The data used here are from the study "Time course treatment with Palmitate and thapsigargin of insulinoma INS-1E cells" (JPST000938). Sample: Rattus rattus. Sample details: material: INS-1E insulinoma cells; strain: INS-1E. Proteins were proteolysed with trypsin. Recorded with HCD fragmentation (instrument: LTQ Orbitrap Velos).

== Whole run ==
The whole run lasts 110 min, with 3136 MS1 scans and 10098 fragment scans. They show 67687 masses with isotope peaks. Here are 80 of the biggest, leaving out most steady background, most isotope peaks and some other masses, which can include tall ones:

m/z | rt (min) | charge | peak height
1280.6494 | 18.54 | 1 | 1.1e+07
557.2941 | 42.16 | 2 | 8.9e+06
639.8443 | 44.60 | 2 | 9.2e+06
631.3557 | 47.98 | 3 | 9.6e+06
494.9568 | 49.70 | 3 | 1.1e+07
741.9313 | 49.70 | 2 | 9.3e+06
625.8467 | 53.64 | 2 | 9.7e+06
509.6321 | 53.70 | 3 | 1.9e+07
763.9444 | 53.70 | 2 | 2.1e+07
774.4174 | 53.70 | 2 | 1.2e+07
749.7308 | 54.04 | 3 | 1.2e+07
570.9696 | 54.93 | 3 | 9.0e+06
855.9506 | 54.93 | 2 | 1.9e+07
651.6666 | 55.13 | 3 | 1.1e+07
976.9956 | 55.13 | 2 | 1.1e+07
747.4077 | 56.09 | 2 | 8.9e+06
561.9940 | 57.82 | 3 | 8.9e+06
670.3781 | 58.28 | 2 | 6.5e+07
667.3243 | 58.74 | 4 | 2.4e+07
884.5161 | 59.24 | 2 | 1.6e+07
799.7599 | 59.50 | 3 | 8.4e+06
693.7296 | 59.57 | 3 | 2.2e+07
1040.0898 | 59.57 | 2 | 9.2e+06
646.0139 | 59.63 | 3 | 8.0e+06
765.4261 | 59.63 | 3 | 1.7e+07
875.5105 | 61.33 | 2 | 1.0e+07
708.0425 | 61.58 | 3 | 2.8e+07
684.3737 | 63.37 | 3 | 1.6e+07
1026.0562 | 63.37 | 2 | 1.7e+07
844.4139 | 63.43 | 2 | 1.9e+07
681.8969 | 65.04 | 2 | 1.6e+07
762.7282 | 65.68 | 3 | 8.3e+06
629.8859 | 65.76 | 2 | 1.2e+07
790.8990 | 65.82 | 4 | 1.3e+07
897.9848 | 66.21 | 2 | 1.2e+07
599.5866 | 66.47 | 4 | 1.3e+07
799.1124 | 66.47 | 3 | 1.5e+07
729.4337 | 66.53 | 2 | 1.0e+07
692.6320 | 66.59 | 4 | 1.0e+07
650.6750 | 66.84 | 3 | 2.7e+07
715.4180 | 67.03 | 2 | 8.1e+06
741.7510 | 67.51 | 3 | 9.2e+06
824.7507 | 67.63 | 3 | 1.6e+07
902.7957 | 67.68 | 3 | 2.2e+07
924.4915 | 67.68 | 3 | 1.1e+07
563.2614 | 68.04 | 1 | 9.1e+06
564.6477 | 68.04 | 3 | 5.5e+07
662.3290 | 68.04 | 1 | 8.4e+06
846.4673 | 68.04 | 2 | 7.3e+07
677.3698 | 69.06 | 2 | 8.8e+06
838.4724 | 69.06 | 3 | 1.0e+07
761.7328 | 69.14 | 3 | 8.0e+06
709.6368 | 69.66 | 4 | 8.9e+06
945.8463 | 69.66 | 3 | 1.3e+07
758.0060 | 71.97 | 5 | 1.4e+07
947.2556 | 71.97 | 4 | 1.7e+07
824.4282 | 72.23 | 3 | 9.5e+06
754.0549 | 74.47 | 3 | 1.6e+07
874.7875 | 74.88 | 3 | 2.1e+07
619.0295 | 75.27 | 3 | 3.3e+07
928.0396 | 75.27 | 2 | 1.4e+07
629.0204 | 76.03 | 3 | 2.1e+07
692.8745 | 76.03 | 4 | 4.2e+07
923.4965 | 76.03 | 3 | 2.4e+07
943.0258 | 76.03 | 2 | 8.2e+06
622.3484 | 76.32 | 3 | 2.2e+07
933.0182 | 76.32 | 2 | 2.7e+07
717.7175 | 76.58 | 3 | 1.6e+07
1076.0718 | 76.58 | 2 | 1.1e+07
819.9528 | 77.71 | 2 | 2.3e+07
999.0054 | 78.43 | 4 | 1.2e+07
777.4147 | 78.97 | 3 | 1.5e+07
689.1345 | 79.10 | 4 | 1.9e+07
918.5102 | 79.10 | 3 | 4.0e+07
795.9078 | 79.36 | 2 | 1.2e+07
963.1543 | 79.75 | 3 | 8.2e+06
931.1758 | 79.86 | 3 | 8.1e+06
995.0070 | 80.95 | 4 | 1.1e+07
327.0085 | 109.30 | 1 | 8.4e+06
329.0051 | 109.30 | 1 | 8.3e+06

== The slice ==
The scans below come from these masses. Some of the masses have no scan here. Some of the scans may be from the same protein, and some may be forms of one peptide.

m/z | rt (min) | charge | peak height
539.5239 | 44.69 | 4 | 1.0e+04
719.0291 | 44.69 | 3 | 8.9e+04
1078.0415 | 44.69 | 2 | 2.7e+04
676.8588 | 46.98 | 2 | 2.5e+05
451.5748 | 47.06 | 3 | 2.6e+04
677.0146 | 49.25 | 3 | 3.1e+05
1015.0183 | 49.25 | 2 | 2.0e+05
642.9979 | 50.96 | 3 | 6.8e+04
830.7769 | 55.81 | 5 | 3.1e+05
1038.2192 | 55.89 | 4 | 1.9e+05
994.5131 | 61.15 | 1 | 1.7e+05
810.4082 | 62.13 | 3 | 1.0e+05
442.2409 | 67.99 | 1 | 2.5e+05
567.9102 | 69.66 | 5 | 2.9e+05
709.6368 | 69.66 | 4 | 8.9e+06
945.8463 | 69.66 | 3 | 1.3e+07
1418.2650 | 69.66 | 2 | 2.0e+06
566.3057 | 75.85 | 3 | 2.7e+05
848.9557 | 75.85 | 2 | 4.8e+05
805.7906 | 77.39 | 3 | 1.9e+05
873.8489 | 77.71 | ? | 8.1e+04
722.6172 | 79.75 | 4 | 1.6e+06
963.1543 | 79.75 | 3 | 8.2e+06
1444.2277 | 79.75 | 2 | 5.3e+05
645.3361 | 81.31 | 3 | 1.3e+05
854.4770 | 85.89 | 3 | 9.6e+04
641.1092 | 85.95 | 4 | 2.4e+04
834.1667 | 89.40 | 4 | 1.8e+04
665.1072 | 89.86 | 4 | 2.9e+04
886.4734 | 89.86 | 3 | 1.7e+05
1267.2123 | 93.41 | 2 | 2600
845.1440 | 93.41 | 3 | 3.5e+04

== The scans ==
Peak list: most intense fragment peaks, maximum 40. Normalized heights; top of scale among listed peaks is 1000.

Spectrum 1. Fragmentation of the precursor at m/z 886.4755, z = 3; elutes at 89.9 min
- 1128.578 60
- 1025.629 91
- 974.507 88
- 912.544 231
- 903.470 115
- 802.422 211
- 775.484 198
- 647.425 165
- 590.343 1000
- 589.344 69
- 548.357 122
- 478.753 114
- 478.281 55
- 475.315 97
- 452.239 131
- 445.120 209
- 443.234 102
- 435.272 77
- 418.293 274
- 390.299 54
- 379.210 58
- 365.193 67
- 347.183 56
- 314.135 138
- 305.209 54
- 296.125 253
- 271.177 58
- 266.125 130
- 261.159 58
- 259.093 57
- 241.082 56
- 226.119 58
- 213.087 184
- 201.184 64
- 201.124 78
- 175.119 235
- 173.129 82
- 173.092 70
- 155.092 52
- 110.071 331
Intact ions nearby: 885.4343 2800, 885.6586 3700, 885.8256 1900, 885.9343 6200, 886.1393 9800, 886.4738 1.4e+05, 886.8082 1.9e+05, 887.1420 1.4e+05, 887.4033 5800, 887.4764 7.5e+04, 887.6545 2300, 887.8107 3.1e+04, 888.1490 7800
Ranking:
#1 (itraq8)-LGDPDTAATVEEEIHQVLFLR, high, 99%
Peaks accounted for:
590.343,b3
110.071,imm H
418.293,b1
296.125,int. PDT-H2O
175.119,y1
912.544,y7
802.422,b5
775.484,y6
213.087,int. DP
647.425,y5
314.135,int. PDT
266.125,int. HQ
548.357,y4
903.470,b6
475.315,b2
1025.629,y8
974.507,b7
173.129,int. TV-CO
201.124,int. TV
435.272,y3
173.092,int. TA
365.193,int. HQV
1128.578,b9-H2O
271.177,y2-NH3
379.210,int. IHQ
261.159,int. LF
259.093,int. EE
241.082,int. EE-H2O
478.281,int. IHQV
390.299,a1
305.209,tag ion

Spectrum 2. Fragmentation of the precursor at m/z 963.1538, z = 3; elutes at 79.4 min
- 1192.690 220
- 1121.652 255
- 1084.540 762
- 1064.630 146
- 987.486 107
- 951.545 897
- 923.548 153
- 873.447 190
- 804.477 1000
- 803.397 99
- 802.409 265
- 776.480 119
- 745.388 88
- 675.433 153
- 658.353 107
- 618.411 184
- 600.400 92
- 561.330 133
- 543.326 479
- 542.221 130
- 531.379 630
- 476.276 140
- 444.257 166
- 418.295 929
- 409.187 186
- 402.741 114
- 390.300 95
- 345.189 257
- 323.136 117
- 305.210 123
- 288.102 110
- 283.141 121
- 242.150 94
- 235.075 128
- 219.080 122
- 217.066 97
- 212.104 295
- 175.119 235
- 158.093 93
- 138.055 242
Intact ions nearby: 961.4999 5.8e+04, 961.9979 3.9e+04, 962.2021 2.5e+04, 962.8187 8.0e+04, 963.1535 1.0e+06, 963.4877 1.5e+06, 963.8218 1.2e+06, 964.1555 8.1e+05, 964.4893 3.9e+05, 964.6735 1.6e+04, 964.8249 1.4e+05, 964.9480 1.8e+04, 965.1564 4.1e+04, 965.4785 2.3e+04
Ranking:
#1 (itraq8)-LISGEFIGALAM(ox)SEPNAGSDVVSM(ox)R, fairly high, 90%
Peaks accounted for:
804.477,b5
418.295,b1
951.545,b6
1084.540,y11-CH4SO
531.379,b2
543.326,y5-CH4SO
212.104,int. PN
802.409,y8-CH4SO
345.189,y3-CH4SO
1121.652,b8
175.119,y1
1192.690,b9
873.447,y9-CH4SO
409.187,y3
618.411,b3
444.257,y4-CH4SO
923.548,a6
675.433,b4
1064.630,b7
542.221,int. PNAGSD
235.075,int. M(ox)S
305.210,tag ion
219.080,int. AM(ox)
283.141,int. PNA
776.480,a5
658.353,y6-CH4SO
987.486,y10-CH4SO
217.066,int. M(ox)S-H2O
390.300,a1
242.150,int. IGA
158.093,y1-NH3
600.400,b3-H2O
745.388,y7-CH4SO

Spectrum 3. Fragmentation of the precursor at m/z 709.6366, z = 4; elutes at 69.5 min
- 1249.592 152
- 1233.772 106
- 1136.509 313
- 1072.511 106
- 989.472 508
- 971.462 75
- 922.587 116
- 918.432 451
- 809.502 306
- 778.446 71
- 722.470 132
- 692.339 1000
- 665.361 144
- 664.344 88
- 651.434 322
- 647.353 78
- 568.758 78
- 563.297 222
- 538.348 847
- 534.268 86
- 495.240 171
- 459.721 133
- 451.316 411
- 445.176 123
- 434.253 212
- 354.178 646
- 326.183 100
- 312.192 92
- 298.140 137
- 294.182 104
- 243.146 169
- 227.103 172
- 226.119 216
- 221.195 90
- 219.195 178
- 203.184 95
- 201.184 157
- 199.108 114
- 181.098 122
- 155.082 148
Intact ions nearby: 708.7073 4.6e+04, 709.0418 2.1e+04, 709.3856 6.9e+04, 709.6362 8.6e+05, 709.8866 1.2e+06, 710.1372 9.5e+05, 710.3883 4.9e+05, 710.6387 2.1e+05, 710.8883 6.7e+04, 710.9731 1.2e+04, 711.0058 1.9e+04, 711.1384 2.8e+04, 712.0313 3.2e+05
Ranking:
#1 (itraq8)-EEEPEAM(ox)LPGAQPTLISAISK(itraq8), high, 99%
Peaks accounted for:
692.339,b3
538.348,y2
354.178,int. PGAQ
989.472,b6
918.432,b5
451.316,y1
651.434,y3
1136.509,b7
809.502,y5
563.297,b2
226.119,int. QP
434.253,b1
227.103,int. EP
1249.592,b8
155.082,int. PG
298.140,int. PEA
722.470,y4
445.176,int. PEAM(ox)
181.098,int. PT-H2O
922.587,y6
199.108,int. PT
1072.511,b7-CH4SO
1233.772,y9
294.182,int. PTL-H2O
312.192,int. PTL
664.344,a3
971.462,b6-H2O

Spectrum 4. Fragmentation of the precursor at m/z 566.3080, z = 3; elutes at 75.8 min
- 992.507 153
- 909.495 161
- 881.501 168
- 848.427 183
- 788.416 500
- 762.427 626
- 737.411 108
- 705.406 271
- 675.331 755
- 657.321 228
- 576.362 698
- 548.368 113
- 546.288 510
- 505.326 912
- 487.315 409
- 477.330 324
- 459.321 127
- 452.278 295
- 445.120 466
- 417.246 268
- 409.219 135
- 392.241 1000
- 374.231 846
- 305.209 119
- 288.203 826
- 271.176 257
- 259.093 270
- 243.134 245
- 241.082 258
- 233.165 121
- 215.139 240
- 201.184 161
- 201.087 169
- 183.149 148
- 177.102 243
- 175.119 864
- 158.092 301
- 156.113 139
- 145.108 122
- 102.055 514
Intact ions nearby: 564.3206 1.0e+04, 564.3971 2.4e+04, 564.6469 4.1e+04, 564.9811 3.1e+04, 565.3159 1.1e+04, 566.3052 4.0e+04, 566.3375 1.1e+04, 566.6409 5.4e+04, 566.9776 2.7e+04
Ranking:
#1 (itraq8)-SLAEGFLEEELR, high, 99%
Peaks accounted for:
392.241,b1
505.326,b2
175.119,y1
288.203,y2
675.331,y5
576.362,b3
762.427,b5
102.055,imm E
546.288,y4
788.416,y6
487.315,b2-H2O
477.330,a2
158.092,y1-NH3
705.406,b4
259.093,int. EE
417.246,y3
241.082,int. EE-H2O
271.176,y2-NH3
243.134,int. LE
215.139,int. LE-CO
657.321,y5-H2O
201.087,int. AE
881.501,a6
909.495,b6
992.507,y8
305.209,tag ion
548.368,a3

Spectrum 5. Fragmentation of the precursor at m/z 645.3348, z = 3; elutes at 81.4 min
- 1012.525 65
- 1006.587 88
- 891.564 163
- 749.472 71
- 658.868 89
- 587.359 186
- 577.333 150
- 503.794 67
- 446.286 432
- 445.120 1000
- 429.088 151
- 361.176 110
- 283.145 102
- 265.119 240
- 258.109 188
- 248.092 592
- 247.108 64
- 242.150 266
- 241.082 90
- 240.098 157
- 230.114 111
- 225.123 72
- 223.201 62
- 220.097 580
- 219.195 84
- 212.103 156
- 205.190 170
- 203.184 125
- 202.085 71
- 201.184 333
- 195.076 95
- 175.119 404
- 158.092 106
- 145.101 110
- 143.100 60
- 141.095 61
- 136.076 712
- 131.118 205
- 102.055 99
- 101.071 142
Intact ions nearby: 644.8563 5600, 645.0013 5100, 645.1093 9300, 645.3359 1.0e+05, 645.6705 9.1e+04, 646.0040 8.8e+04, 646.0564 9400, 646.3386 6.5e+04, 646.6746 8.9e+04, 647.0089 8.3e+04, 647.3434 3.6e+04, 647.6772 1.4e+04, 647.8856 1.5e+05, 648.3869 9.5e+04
Ranking: not identified

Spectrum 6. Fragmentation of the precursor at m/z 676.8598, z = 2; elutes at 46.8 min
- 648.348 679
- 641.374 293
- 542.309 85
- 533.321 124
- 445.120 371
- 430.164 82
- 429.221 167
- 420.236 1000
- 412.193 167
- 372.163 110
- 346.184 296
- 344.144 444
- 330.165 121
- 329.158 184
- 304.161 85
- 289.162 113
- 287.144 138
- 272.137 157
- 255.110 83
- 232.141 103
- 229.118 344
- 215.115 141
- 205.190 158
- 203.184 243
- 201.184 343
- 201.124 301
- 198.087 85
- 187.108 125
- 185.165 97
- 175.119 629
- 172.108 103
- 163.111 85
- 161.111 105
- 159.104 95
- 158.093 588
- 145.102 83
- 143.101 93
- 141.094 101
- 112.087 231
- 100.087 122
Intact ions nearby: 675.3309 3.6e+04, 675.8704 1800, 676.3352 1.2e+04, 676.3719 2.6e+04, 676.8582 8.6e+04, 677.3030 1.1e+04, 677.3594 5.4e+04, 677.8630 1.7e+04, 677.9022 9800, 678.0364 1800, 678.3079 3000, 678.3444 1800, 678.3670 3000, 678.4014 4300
Ranking:
#1 (itraq8)-DIDVIM(ox)GGGR, high, 99%
Peaks accounted for:
420.236,b1
648.348,b3
175.119,y1
158.093,y1-NH3
229.118,int. ID
201.124,int. ID-CO
346.184,y4
641.374,y7-CH4SO
112.087,imm R-NH3
329.158,y4-NH3
429.221,y5-CH4SO
272.137,y3-NH3
215.115,y2-NH3
533.321,b2
289.162,y3
232.141,y2
542.309,y6-CH4SO

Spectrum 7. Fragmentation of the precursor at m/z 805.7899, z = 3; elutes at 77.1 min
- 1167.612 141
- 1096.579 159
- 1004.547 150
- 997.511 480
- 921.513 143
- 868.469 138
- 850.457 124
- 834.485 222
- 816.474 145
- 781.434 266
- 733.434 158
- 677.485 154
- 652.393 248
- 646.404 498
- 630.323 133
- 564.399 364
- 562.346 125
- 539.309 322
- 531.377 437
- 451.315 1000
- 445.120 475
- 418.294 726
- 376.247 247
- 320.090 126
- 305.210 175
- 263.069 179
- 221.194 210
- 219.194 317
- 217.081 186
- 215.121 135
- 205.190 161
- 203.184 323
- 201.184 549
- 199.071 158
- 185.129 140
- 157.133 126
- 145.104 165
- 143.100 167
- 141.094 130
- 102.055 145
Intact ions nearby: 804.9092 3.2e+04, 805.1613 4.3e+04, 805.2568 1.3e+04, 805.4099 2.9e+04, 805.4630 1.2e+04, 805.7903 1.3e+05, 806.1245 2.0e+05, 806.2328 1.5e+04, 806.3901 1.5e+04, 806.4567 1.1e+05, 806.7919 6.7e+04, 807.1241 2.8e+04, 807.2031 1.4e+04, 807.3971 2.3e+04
Ranking:
#1 (itraq8)-LIDSTSTM(ox)DGAIAAALLK(itraq8), high, 99%
Peaks accounted for:
451.315,y1
418.294,b1
646.404,b3
531.377,b2
564.399,y2
834.485,b5
305.210,tag ion
733.434,b4
677.485,y3
1004.547,b7-H2O
816.474,b5-H2O
921.513,b6
320.090,int. M(ox)DG

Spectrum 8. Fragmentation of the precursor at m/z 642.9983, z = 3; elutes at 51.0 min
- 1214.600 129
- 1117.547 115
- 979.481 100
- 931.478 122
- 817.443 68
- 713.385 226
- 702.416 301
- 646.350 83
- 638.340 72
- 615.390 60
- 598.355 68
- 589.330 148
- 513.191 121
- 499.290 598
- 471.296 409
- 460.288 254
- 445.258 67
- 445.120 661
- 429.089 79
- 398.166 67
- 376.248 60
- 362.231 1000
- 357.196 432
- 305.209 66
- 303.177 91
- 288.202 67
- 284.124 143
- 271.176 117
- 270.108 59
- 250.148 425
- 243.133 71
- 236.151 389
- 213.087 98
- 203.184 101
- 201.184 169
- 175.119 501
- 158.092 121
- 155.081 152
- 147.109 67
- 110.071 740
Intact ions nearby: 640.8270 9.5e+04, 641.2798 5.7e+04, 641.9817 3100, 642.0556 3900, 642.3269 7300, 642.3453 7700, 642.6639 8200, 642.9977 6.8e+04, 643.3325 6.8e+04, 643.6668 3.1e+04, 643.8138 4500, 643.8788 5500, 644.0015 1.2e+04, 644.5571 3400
Ranking:
#1 (itraq8)-GHVDPGENDLETALR, high, 99%
Peaks accounted for:
362.231,b1
110.071,imm H
499.290,b2
175.119,y1
357.196,b4 2+
250.148,b2 2+
471.296,a2
702.416,y6
460.288,y4
713.385,b4
155.081,int. PG
589.330,y5
284.124,int. PGE
1214.600,y11
931.478,y8
513.191,int. PGEND
158.092,y1-NH3
271.176,y2-NH3
1117.547,y10
213.087,int. DP
243.133,int. LE
817.443,y7
598.355,b3
398.166,int. PGEN
288.202,y2
305.209,tag ion
270.108,int. DPG

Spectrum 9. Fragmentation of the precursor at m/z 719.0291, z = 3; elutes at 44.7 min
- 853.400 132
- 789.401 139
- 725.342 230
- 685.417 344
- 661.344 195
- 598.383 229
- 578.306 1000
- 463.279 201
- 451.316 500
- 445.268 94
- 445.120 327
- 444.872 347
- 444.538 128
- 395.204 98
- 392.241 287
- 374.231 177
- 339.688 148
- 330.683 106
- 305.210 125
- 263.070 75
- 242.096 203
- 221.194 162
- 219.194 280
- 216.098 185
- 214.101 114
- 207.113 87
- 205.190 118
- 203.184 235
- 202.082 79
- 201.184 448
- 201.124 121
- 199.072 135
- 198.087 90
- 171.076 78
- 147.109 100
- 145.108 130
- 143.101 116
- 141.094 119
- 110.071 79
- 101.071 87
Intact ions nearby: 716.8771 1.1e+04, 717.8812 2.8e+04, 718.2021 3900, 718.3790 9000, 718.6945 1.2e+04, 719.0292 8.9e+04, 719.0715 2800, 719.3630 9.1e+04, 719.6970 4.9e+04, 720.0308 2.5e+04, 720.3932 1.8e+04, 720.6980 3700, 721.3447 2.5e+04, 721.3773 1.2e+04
Ranking:
#1 (itraq8)-SADM(ox)QSSNTDISFK(itraq8), high, 99%
Peaks accounted for:
578.306,b3
451.316,y1
685.417,y3
392.241,b1
725.342,b4
598.383,y2
463.279,b2
661.344,b4-CH4SO
216.098,int. QS
789.401,b5-CH4SO
853.400,b5
305.210,tag ion
201.124,int. IS
445.268,b2-H2O
198.087,int. QS-H2O
101.071,imm Q
202.082,int. SN
263.070,int. DM(ox)

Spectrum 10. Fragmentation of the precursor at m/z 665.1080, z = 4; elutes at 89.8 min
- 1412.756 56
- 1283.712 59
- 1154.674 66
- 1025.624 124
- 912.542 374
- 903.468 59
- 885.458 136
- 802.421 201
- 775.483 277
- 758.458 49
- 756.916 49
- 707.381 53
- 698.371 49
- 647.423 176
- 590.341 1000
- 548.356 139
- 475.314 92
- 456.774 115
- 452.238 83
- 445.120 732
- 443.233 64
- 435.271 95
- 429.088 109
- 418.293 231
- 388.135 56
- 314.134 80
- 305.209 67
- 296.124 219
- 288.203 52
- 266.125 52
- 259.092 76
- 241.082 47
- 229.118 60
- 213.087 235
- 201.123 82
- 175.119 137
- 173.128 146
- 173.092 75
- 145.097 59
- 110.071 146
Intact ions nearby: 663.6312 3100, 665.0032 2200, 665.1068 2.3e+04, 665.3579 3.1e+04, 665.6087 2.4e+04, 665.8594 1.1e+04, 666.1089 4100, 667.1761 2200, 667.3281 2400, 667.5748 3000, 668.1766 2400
Same neutral mass as scan 1, in a different charge state and at about the same time. Shared peaks include that scan's b6, y1, y3, y4, y5, y6, y7 and y8.
Ranking:
#1 (itraq8)-LGDPDTAATVEEEIHQVLFLR, high, 99%
Peaks accounted for:
590.341,b3
912.542,y7
775.483,y6
213.087,int. DP
418.293,b1
296.124,int. PDT-H2O
802.421,b5
647.423,y5
110.071,imm H
173.128,int. TV-CO
548.356,y4
175.119,y1
885.458,b6-H2O
1025.624,y8
456.774,y7 2+
435.271,y3
475.314,b2
201.123,int. TV
314.134,int. PDT
259.092,int. EE
173.092,int. TA
305.209,tag ion
1154.674,y9
229.118,int. VE
1283.712,y10
145.097,int. TA-CO
903.468,b6
388.135,int. EEE
1412.756,y11
288.203,y2
266.125,int. HQ
758.458,y6-NH3
698.371,y11-NH3 2+
241.082,int. EE-H2O

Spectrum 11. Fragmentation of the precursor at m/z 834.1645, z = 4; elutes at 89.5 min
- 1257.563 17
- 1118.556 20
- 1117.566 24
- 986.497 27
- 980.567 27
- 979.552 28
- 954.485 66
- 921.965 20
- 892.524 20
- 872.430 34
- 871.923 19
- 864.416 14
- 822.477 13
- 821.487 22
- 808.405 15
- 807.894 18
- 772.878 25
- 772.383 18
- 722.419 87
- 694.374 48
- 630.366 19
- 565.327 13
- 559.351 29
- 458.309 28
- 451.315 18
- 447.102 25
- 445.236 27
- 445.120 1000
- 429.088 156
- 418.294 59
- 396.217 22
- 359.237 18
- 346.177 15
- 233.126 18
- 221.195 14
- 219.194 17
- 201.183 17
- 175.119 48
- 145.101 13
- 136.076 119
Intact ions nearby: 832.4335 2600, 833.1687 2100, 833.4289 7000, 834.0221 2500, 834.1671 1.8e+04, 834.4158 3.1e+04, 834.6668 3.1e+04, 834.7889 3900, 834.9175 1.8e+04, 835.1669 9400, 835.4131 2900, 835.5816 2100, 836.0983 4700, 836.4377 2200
Ranking:
#1 (itraq8)-LM(ox)EPYYFVEVQAPADC(cam)VSAVYTVLAR and a sodium ion in place of a proton (+21.982 Da), position not fixed by the fragments, fairly high, 90%
Peaks accounted for:
136.076,imm Y
722.419,y6
954.485,b5
418.294,b1
694.374,b3
175.119,y1
872.430,y16 2+ iso1
559.351,y5
979.552,y9
458.309,y4
980.567,y9 iso1
772.878,y14 2+ iso1
1117.566,b6
821.487,y7
396.217,int. VQAP
892.524,y8
1118.556,b6 iso1
630.366,b3-CH4SO
871.923,y16 2+
772.383,y14 2+
359.237,y3
807.894,y15 2+
808.405,y15 2+ iso1
565.327,b2
822.477,y7 iso1

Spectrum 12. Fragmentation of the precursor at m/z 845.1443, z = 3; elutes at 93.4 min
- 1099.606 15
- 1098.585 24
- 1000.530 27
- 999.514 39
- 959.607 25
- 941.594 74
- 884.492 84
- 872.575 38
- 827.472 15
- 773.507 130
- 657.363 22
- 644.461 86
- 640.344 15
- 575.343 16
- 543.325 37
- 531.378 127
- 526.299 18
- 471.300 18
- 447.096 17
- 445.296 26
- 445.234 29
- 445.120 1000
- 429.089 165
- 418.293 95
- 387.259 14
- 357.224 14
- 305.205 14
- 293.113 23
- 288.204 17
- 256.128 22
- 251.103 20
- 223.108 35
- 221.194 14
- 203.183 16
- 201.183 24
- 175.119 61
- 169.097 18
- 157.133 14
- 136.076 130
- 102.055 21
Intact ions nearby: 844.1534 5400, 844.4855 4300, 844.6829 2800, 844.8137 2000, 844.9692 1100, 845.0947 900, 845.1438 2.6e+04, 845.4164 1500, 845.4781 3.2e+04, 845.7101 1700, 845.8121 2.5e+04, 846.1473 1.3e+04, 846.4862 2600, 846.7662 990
Ranking:
#1 (itraq8)-LLLEVSYEAIVDGGINPASLR, high, 99%
Peaks accounted for:
773.507,b4
136.076,imm Y
531.378,b2
418.293,b1
644.461,b3
884.492,y9
941.594,b6-H2O
175.119,y1
999.514,y10
872.575,b5
543.325,y5
223.108,int. SY-CO
1000.530,y10 iso1
959.607,b6
1098.585,y11
293.113,int. YE
657.363,y6
256.128,int. PAS
102.055,imm E
251.103,int. SY
169.097,int. PA
526.299,y5-NH3
288.204,y2
827.472,y8
640.344,y6-NH3
1099.606,y11 iso1
357.224,y3-H2O

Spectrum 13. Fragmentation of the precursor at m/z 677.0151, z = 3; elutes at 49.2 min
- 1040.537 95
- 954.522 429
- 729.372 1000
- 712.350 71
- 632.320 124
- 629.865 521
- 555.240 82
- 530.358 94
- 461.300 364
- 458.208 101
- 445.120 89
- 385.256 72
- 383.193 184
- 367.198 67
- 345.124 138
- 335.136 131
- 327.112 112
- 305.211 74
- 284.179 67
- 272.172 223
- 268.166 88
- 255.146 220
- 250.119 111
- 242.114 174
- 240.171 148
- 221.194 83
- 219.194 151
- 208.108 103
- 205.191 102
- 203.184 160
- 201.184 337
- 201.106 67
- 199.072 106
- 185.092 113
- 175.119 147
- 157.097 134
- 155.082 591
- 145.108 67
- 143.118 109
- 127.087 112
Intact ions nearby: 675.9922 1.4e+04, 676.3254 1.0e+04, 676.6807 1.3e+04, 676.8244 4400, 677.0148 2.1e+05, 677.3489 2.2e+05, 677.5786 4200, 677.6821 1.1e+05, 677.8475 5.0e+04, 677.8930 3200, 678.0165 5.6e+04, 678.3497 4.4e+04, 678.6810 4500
Ranking:
#1 (ac)-SSPGIDGDPK(itraq8)PSC(cam)LPR, fairly high, 90%
Peaks accounted for:
729.372,y6
629.865,y8 2+
272.172,y2
255.146,y2-NH3
383.193,int. PGID
242.114,int. SPG
175.119,y1
345.124,int. PSC(cam)
632.320,y5
327.112,int. PSC(cam)-H2O
199.072,b2-H2O
458.208,int. PSC(cam)L
268.166,int. PGI
555.240,int. PGIDGD
305.211,tag ion
385.256,y3
712.350,y6-NH3

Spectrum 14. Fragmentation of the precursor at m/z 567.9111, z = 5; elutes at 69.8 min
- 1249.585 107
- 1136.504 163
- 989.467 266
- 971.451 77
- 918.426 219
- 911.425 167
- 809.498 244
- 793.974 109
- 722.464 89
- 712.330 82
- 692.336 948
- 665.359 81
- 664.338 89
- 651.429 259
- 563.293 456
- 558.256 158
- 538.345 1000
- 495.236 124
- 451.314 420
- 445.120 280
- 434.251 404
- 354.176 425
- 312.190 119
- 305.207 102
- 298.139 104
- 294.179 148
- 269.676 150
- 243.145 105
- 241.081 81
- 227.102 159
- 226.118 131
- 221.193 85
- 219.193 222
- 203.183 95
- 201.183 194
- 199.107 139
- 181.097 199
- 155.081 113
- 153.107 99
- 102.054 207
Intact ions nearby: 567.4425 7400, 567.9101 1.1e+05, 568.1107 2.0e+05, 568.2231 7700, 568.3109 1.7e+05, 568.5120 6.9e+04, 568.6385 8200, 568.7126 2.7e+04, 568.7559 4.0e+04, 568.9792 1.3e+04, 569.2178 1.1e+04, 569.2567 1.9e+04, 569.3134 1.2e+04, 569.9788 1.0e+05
The same neutral mass as scan 3, in a different charge state and at about the same time. Recurring here: scan 3's b6, b7, b8, y1, y2, y3, y4 and y5.
Ranking:
#1 (itraq8)-EEEPEAM(ox)LPGAQPTLISAISK(itraq8), high, 99%
Peaks accounted for:
538.345,y2
692.336,b3
563.293,b2
354.176,int. PGAQ
451.314,y1
434.251,b1
989.467,b6
651.429,y3
809.498,y5
918.426,b5
102.054,imm E
181.097,int. PT-H2O
1136.504,b7
227.102,int. EP
558.256,int. PEAM(ox)L
269.676,y2 2+
294.179,int. PTL-H2O
199.107,int. PT
226.118,int. QP
312.190,int. PTL
155.081,int. PG
793.974,y13 2+
1249.585,b8
298.139,int. PEA
305.207,tag ion
722.464,y4
664.338,a3
971.451,b6-H2O

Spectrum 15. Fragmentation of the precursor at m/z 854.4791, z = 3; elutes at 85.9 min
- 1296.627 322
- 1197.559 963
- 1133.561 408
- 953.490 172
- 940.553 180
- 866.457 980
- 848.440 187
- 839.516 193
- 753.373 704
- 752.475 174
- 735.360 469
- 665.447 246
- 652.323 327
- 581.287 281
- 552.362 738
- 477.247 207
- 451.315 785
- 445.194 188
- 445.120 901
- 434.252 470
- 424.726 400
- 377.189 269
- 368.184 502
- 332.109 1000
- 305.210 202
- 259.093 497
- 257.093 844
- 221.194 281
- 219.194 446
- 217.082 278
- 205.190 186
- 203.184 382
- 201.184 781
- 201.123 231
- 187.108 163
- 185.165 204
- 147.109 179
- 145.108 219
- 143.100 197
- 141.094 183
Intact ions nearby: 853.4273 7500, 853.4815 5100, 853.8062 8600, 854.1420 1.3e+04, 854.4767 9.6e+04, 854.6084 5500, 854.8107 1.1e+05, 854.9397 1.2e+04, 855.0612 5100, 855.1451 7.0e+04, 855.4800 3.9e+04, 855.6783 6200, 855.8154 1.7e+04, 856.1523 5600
Ranking:
#1 (itraq8)-EM(ox)ATISEDVIIVTSSLTK(itraq8), high, 99%
Peaks accounted for:
332.109,int. SED
866.457,b5
1197.559,b8
451.315,y1
552.362,y2
753.373,b4
434.252,b1
735.360,b4-H2O
1133.561,b8-CH4SO
652.323,b3
1296.627,b9
581.287,b2
217.082,int. SE
665.447,y3
201.123,int. IS
305.210,tag ion
839.516,y5
445.194,int. ISED
848.440,b5-H2O
940.553,y6
752.475,y4
953.490,b6

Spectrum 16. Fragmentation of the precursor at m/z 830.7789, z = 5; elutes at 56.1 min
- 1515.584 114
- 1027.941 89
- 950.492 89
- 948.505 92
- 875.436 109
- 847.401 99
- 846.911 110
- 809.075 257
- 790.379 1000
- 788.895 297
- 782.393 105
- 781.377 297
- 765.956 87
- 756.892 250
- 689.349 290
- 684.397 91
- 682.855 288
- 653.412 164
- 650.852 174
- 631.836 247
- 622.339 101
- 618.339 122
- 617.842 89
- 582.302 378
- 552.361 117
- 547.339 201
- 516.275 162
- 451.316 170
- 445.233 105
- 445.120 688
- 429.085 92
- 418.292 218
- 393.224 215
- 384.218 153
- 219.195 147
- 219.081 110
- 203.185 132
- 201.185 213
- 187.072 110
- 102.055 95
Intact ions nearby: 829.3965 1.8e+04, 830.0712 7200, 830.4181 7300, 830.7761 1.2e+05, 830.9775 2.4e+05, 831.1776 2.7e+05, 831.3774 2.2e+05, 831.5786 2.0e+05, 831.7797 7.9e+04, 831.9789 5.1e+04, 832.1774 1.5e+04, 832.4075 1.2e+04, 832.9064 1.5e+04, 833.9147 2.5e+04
Ranking:
#1 (itraq8)-IEHTYTGGVDSDLGEAM(ox)SDC(cam)DPDGPLM(ox)C(cam)HTTK(itraq8), high, 99%
Peaks accounted for:
790.379,b12 2+
582.302,b8 2+
788.895,y11 2+
781.377,b12-H2O 2+
689.349,b10 2+
682.855,y9 2+
756.892,y11-CH4SO 2+
631.836,b9 2+
418.292,b1
393.224,b4 2+
547.339,b2
650.852,y9-CH4SO 2+
451.316,y1
653.412,y3
516.275,b6-H2O 2+
384.218,b4-H2O 2+
552.361,y2
219.081,int. AM(ox)
846.911,b13 2+
187.072,int. GE
875.436,b14 2+
847.401,b13 2+ iso1
102.055,imm E
948.505,b5
684.397,b3
950.492,y5

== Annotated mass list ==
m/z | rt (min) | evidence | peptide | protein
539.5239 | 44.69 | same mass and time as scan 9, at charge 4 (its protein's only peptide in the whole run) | (itraq8)-SADM(ox)QSSNTDISFK(itraq8) | Cenpc (rests on one peptide)
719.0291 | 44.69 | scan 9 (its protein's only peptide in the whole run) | (itraq8)-SADM(ox)QSSNTDISFK(itraq8) | Cenpc (rests on one peptide)
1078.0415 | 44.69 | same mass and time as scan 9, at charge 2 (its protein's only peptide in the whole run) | (itraq8)-SADM(ox)QSSNTDISFK(itraq8) | Cenpc (rests on one peptide)
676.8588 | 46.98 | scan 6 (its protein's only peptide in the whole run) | (itraq8)-DIDVIM(ox)GGGR | Alpl (rests on one peptide)
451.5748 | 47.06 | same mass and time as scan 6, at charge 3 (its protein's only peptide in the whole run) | (itraq8)-DIDVIM(ox)GGGR | Alpl (rests on one peptide)
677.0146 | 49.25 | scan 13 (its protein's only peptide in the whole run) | (ac)-SSPGIDGDPK(itraq8)PSC(cam)LPR | Fbxl16 (rests on one peptide)
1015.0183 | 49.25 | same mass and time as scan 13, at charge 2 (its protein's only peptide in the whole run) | (ac)-SSPGIDGDPK(itraq8)PSC(cam)LPR | Fbxl16 (rests on one peptide)
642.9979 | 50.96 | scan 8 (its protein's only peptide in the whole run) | (itraq8)-GHVDPGENDLETALR | Nudt2 (rests on one peptide)
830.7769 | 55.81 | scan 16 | (itraq8)-IEHTYTGGVDSDLGEAM(ox)SDC(cam)DPDGPLM(ox)C(cam)HTTK(itraq8) | Eftud2
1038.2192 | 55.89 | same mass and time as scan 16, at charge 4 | (itraq8)-IEHTYTGGVDSDLGEAM(ox)SDC(cam)DPDGPLM(ox)C(cam)HTTK(itraq8) | Eftud2
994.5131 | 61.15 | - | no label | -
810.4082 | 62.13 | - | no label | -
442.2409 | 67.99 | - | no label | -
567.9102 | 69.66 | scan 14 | (itraq8)-EEEPEAM(ox)LPGAQPTLISAISK(itraq8) | Fasn
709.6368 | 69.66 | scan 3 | (itraq8)-EEEPEAM(ox)LPGAQPTLISAISK(itraq8) | Fasn
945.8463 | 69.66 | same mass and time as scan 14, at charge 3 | (itraq8)-EEEPEAM(ox)LPGAQPTLISAISK(itraq8) | Fasn
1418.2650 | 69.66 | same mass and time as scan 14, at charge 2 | (itraq8)-EEEPEAM(ox)LPGAQPTLISAISK(itraq8) | Fasn
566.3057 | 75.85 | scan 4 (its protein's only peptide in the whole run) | (itraq8)-SLAEGFLEEELR | Smug1 (rests on one peptide)
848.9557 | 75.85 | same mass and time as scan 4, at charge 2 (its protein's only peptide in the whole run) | (itraq8)-SLAEGFLEEELR | Smug1 (rests on one peptide)
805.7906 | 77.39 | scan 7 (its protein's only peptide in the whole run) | (itraq8)-LIDSTSTM(ox)DGAIAAALLK(itraq8) | Smarcad1 (rests on one peptide)
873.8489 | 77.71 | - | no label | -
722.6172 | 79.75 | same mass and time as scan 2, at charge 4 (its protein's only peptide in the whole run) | (itraq8)-LISGEFIGALAM(ox)SEPNAGSDVVSM(ox)R | Ivd (rests on one peptide)
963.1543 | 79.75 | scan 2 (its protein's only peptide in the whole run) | (itraq8)-LISGEFIGALAM(ox)SEPNAGSDVVSM(ox)R | Ivd (rests on one peptide)
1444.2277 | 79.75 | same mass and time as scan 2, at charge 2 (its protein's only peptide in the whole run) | (itraq8)-LISGEFIGALAM(ox)SEPNAGSDVVSM(ox)R | Ivd (rests on one peptide)
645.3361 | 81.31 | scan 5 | no label | -
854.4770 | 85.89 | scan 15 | (itraq8)-EM(ox)ATISEDVIIVTSSLTK(itraq8) | Copg2
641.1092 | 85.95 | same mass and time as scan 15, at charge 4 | (itraq8)-EM(ox)ATISEDVIIVTSSLTK(itraq8) | Copg2
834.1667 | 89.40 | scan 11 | (itraq8)-LM(ox)EPYYFVEVQAPADC(cam)VSAVYTVLAR with a sodium ion in place of a proton (+21.982 Da); the site is not settled | Eftud2
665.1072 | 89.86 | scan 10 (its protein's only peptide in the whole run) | (itraq8)-LGDPDTAATVEEEIHQVLFLR | Mpnd (rests on one peptide)
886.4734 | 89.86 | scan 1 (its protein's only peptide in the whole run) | (itraq8)-LGDPDTAATVEEEIHQVLFLR | Mpnd (rests on one peptide)
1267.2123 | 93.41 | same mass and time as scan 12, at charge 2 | (itraq8)-LLLEVSYEAIVDGGINPASLR | Fasn
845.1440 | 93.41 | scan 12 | (itraq8)-LLLEVSYEAIVDGGINPASLR | Fasn

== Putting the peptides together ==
- Scans 3, 12 and 14: 2 peptides of Fatty acid synthase (Fasn, P12785, Rattus norvegicus). These scans cover residues 81-101 and 1852-1872 of its 2505 residues.
- Scans 11 and 16: 2 peptides of 116 kDa U5 small nuclear ribonucleoprotein component (Eftud2, F1LM66, Rattus norvegicus). These scans cover residues 446-477 and 824-849 of its 969 residues.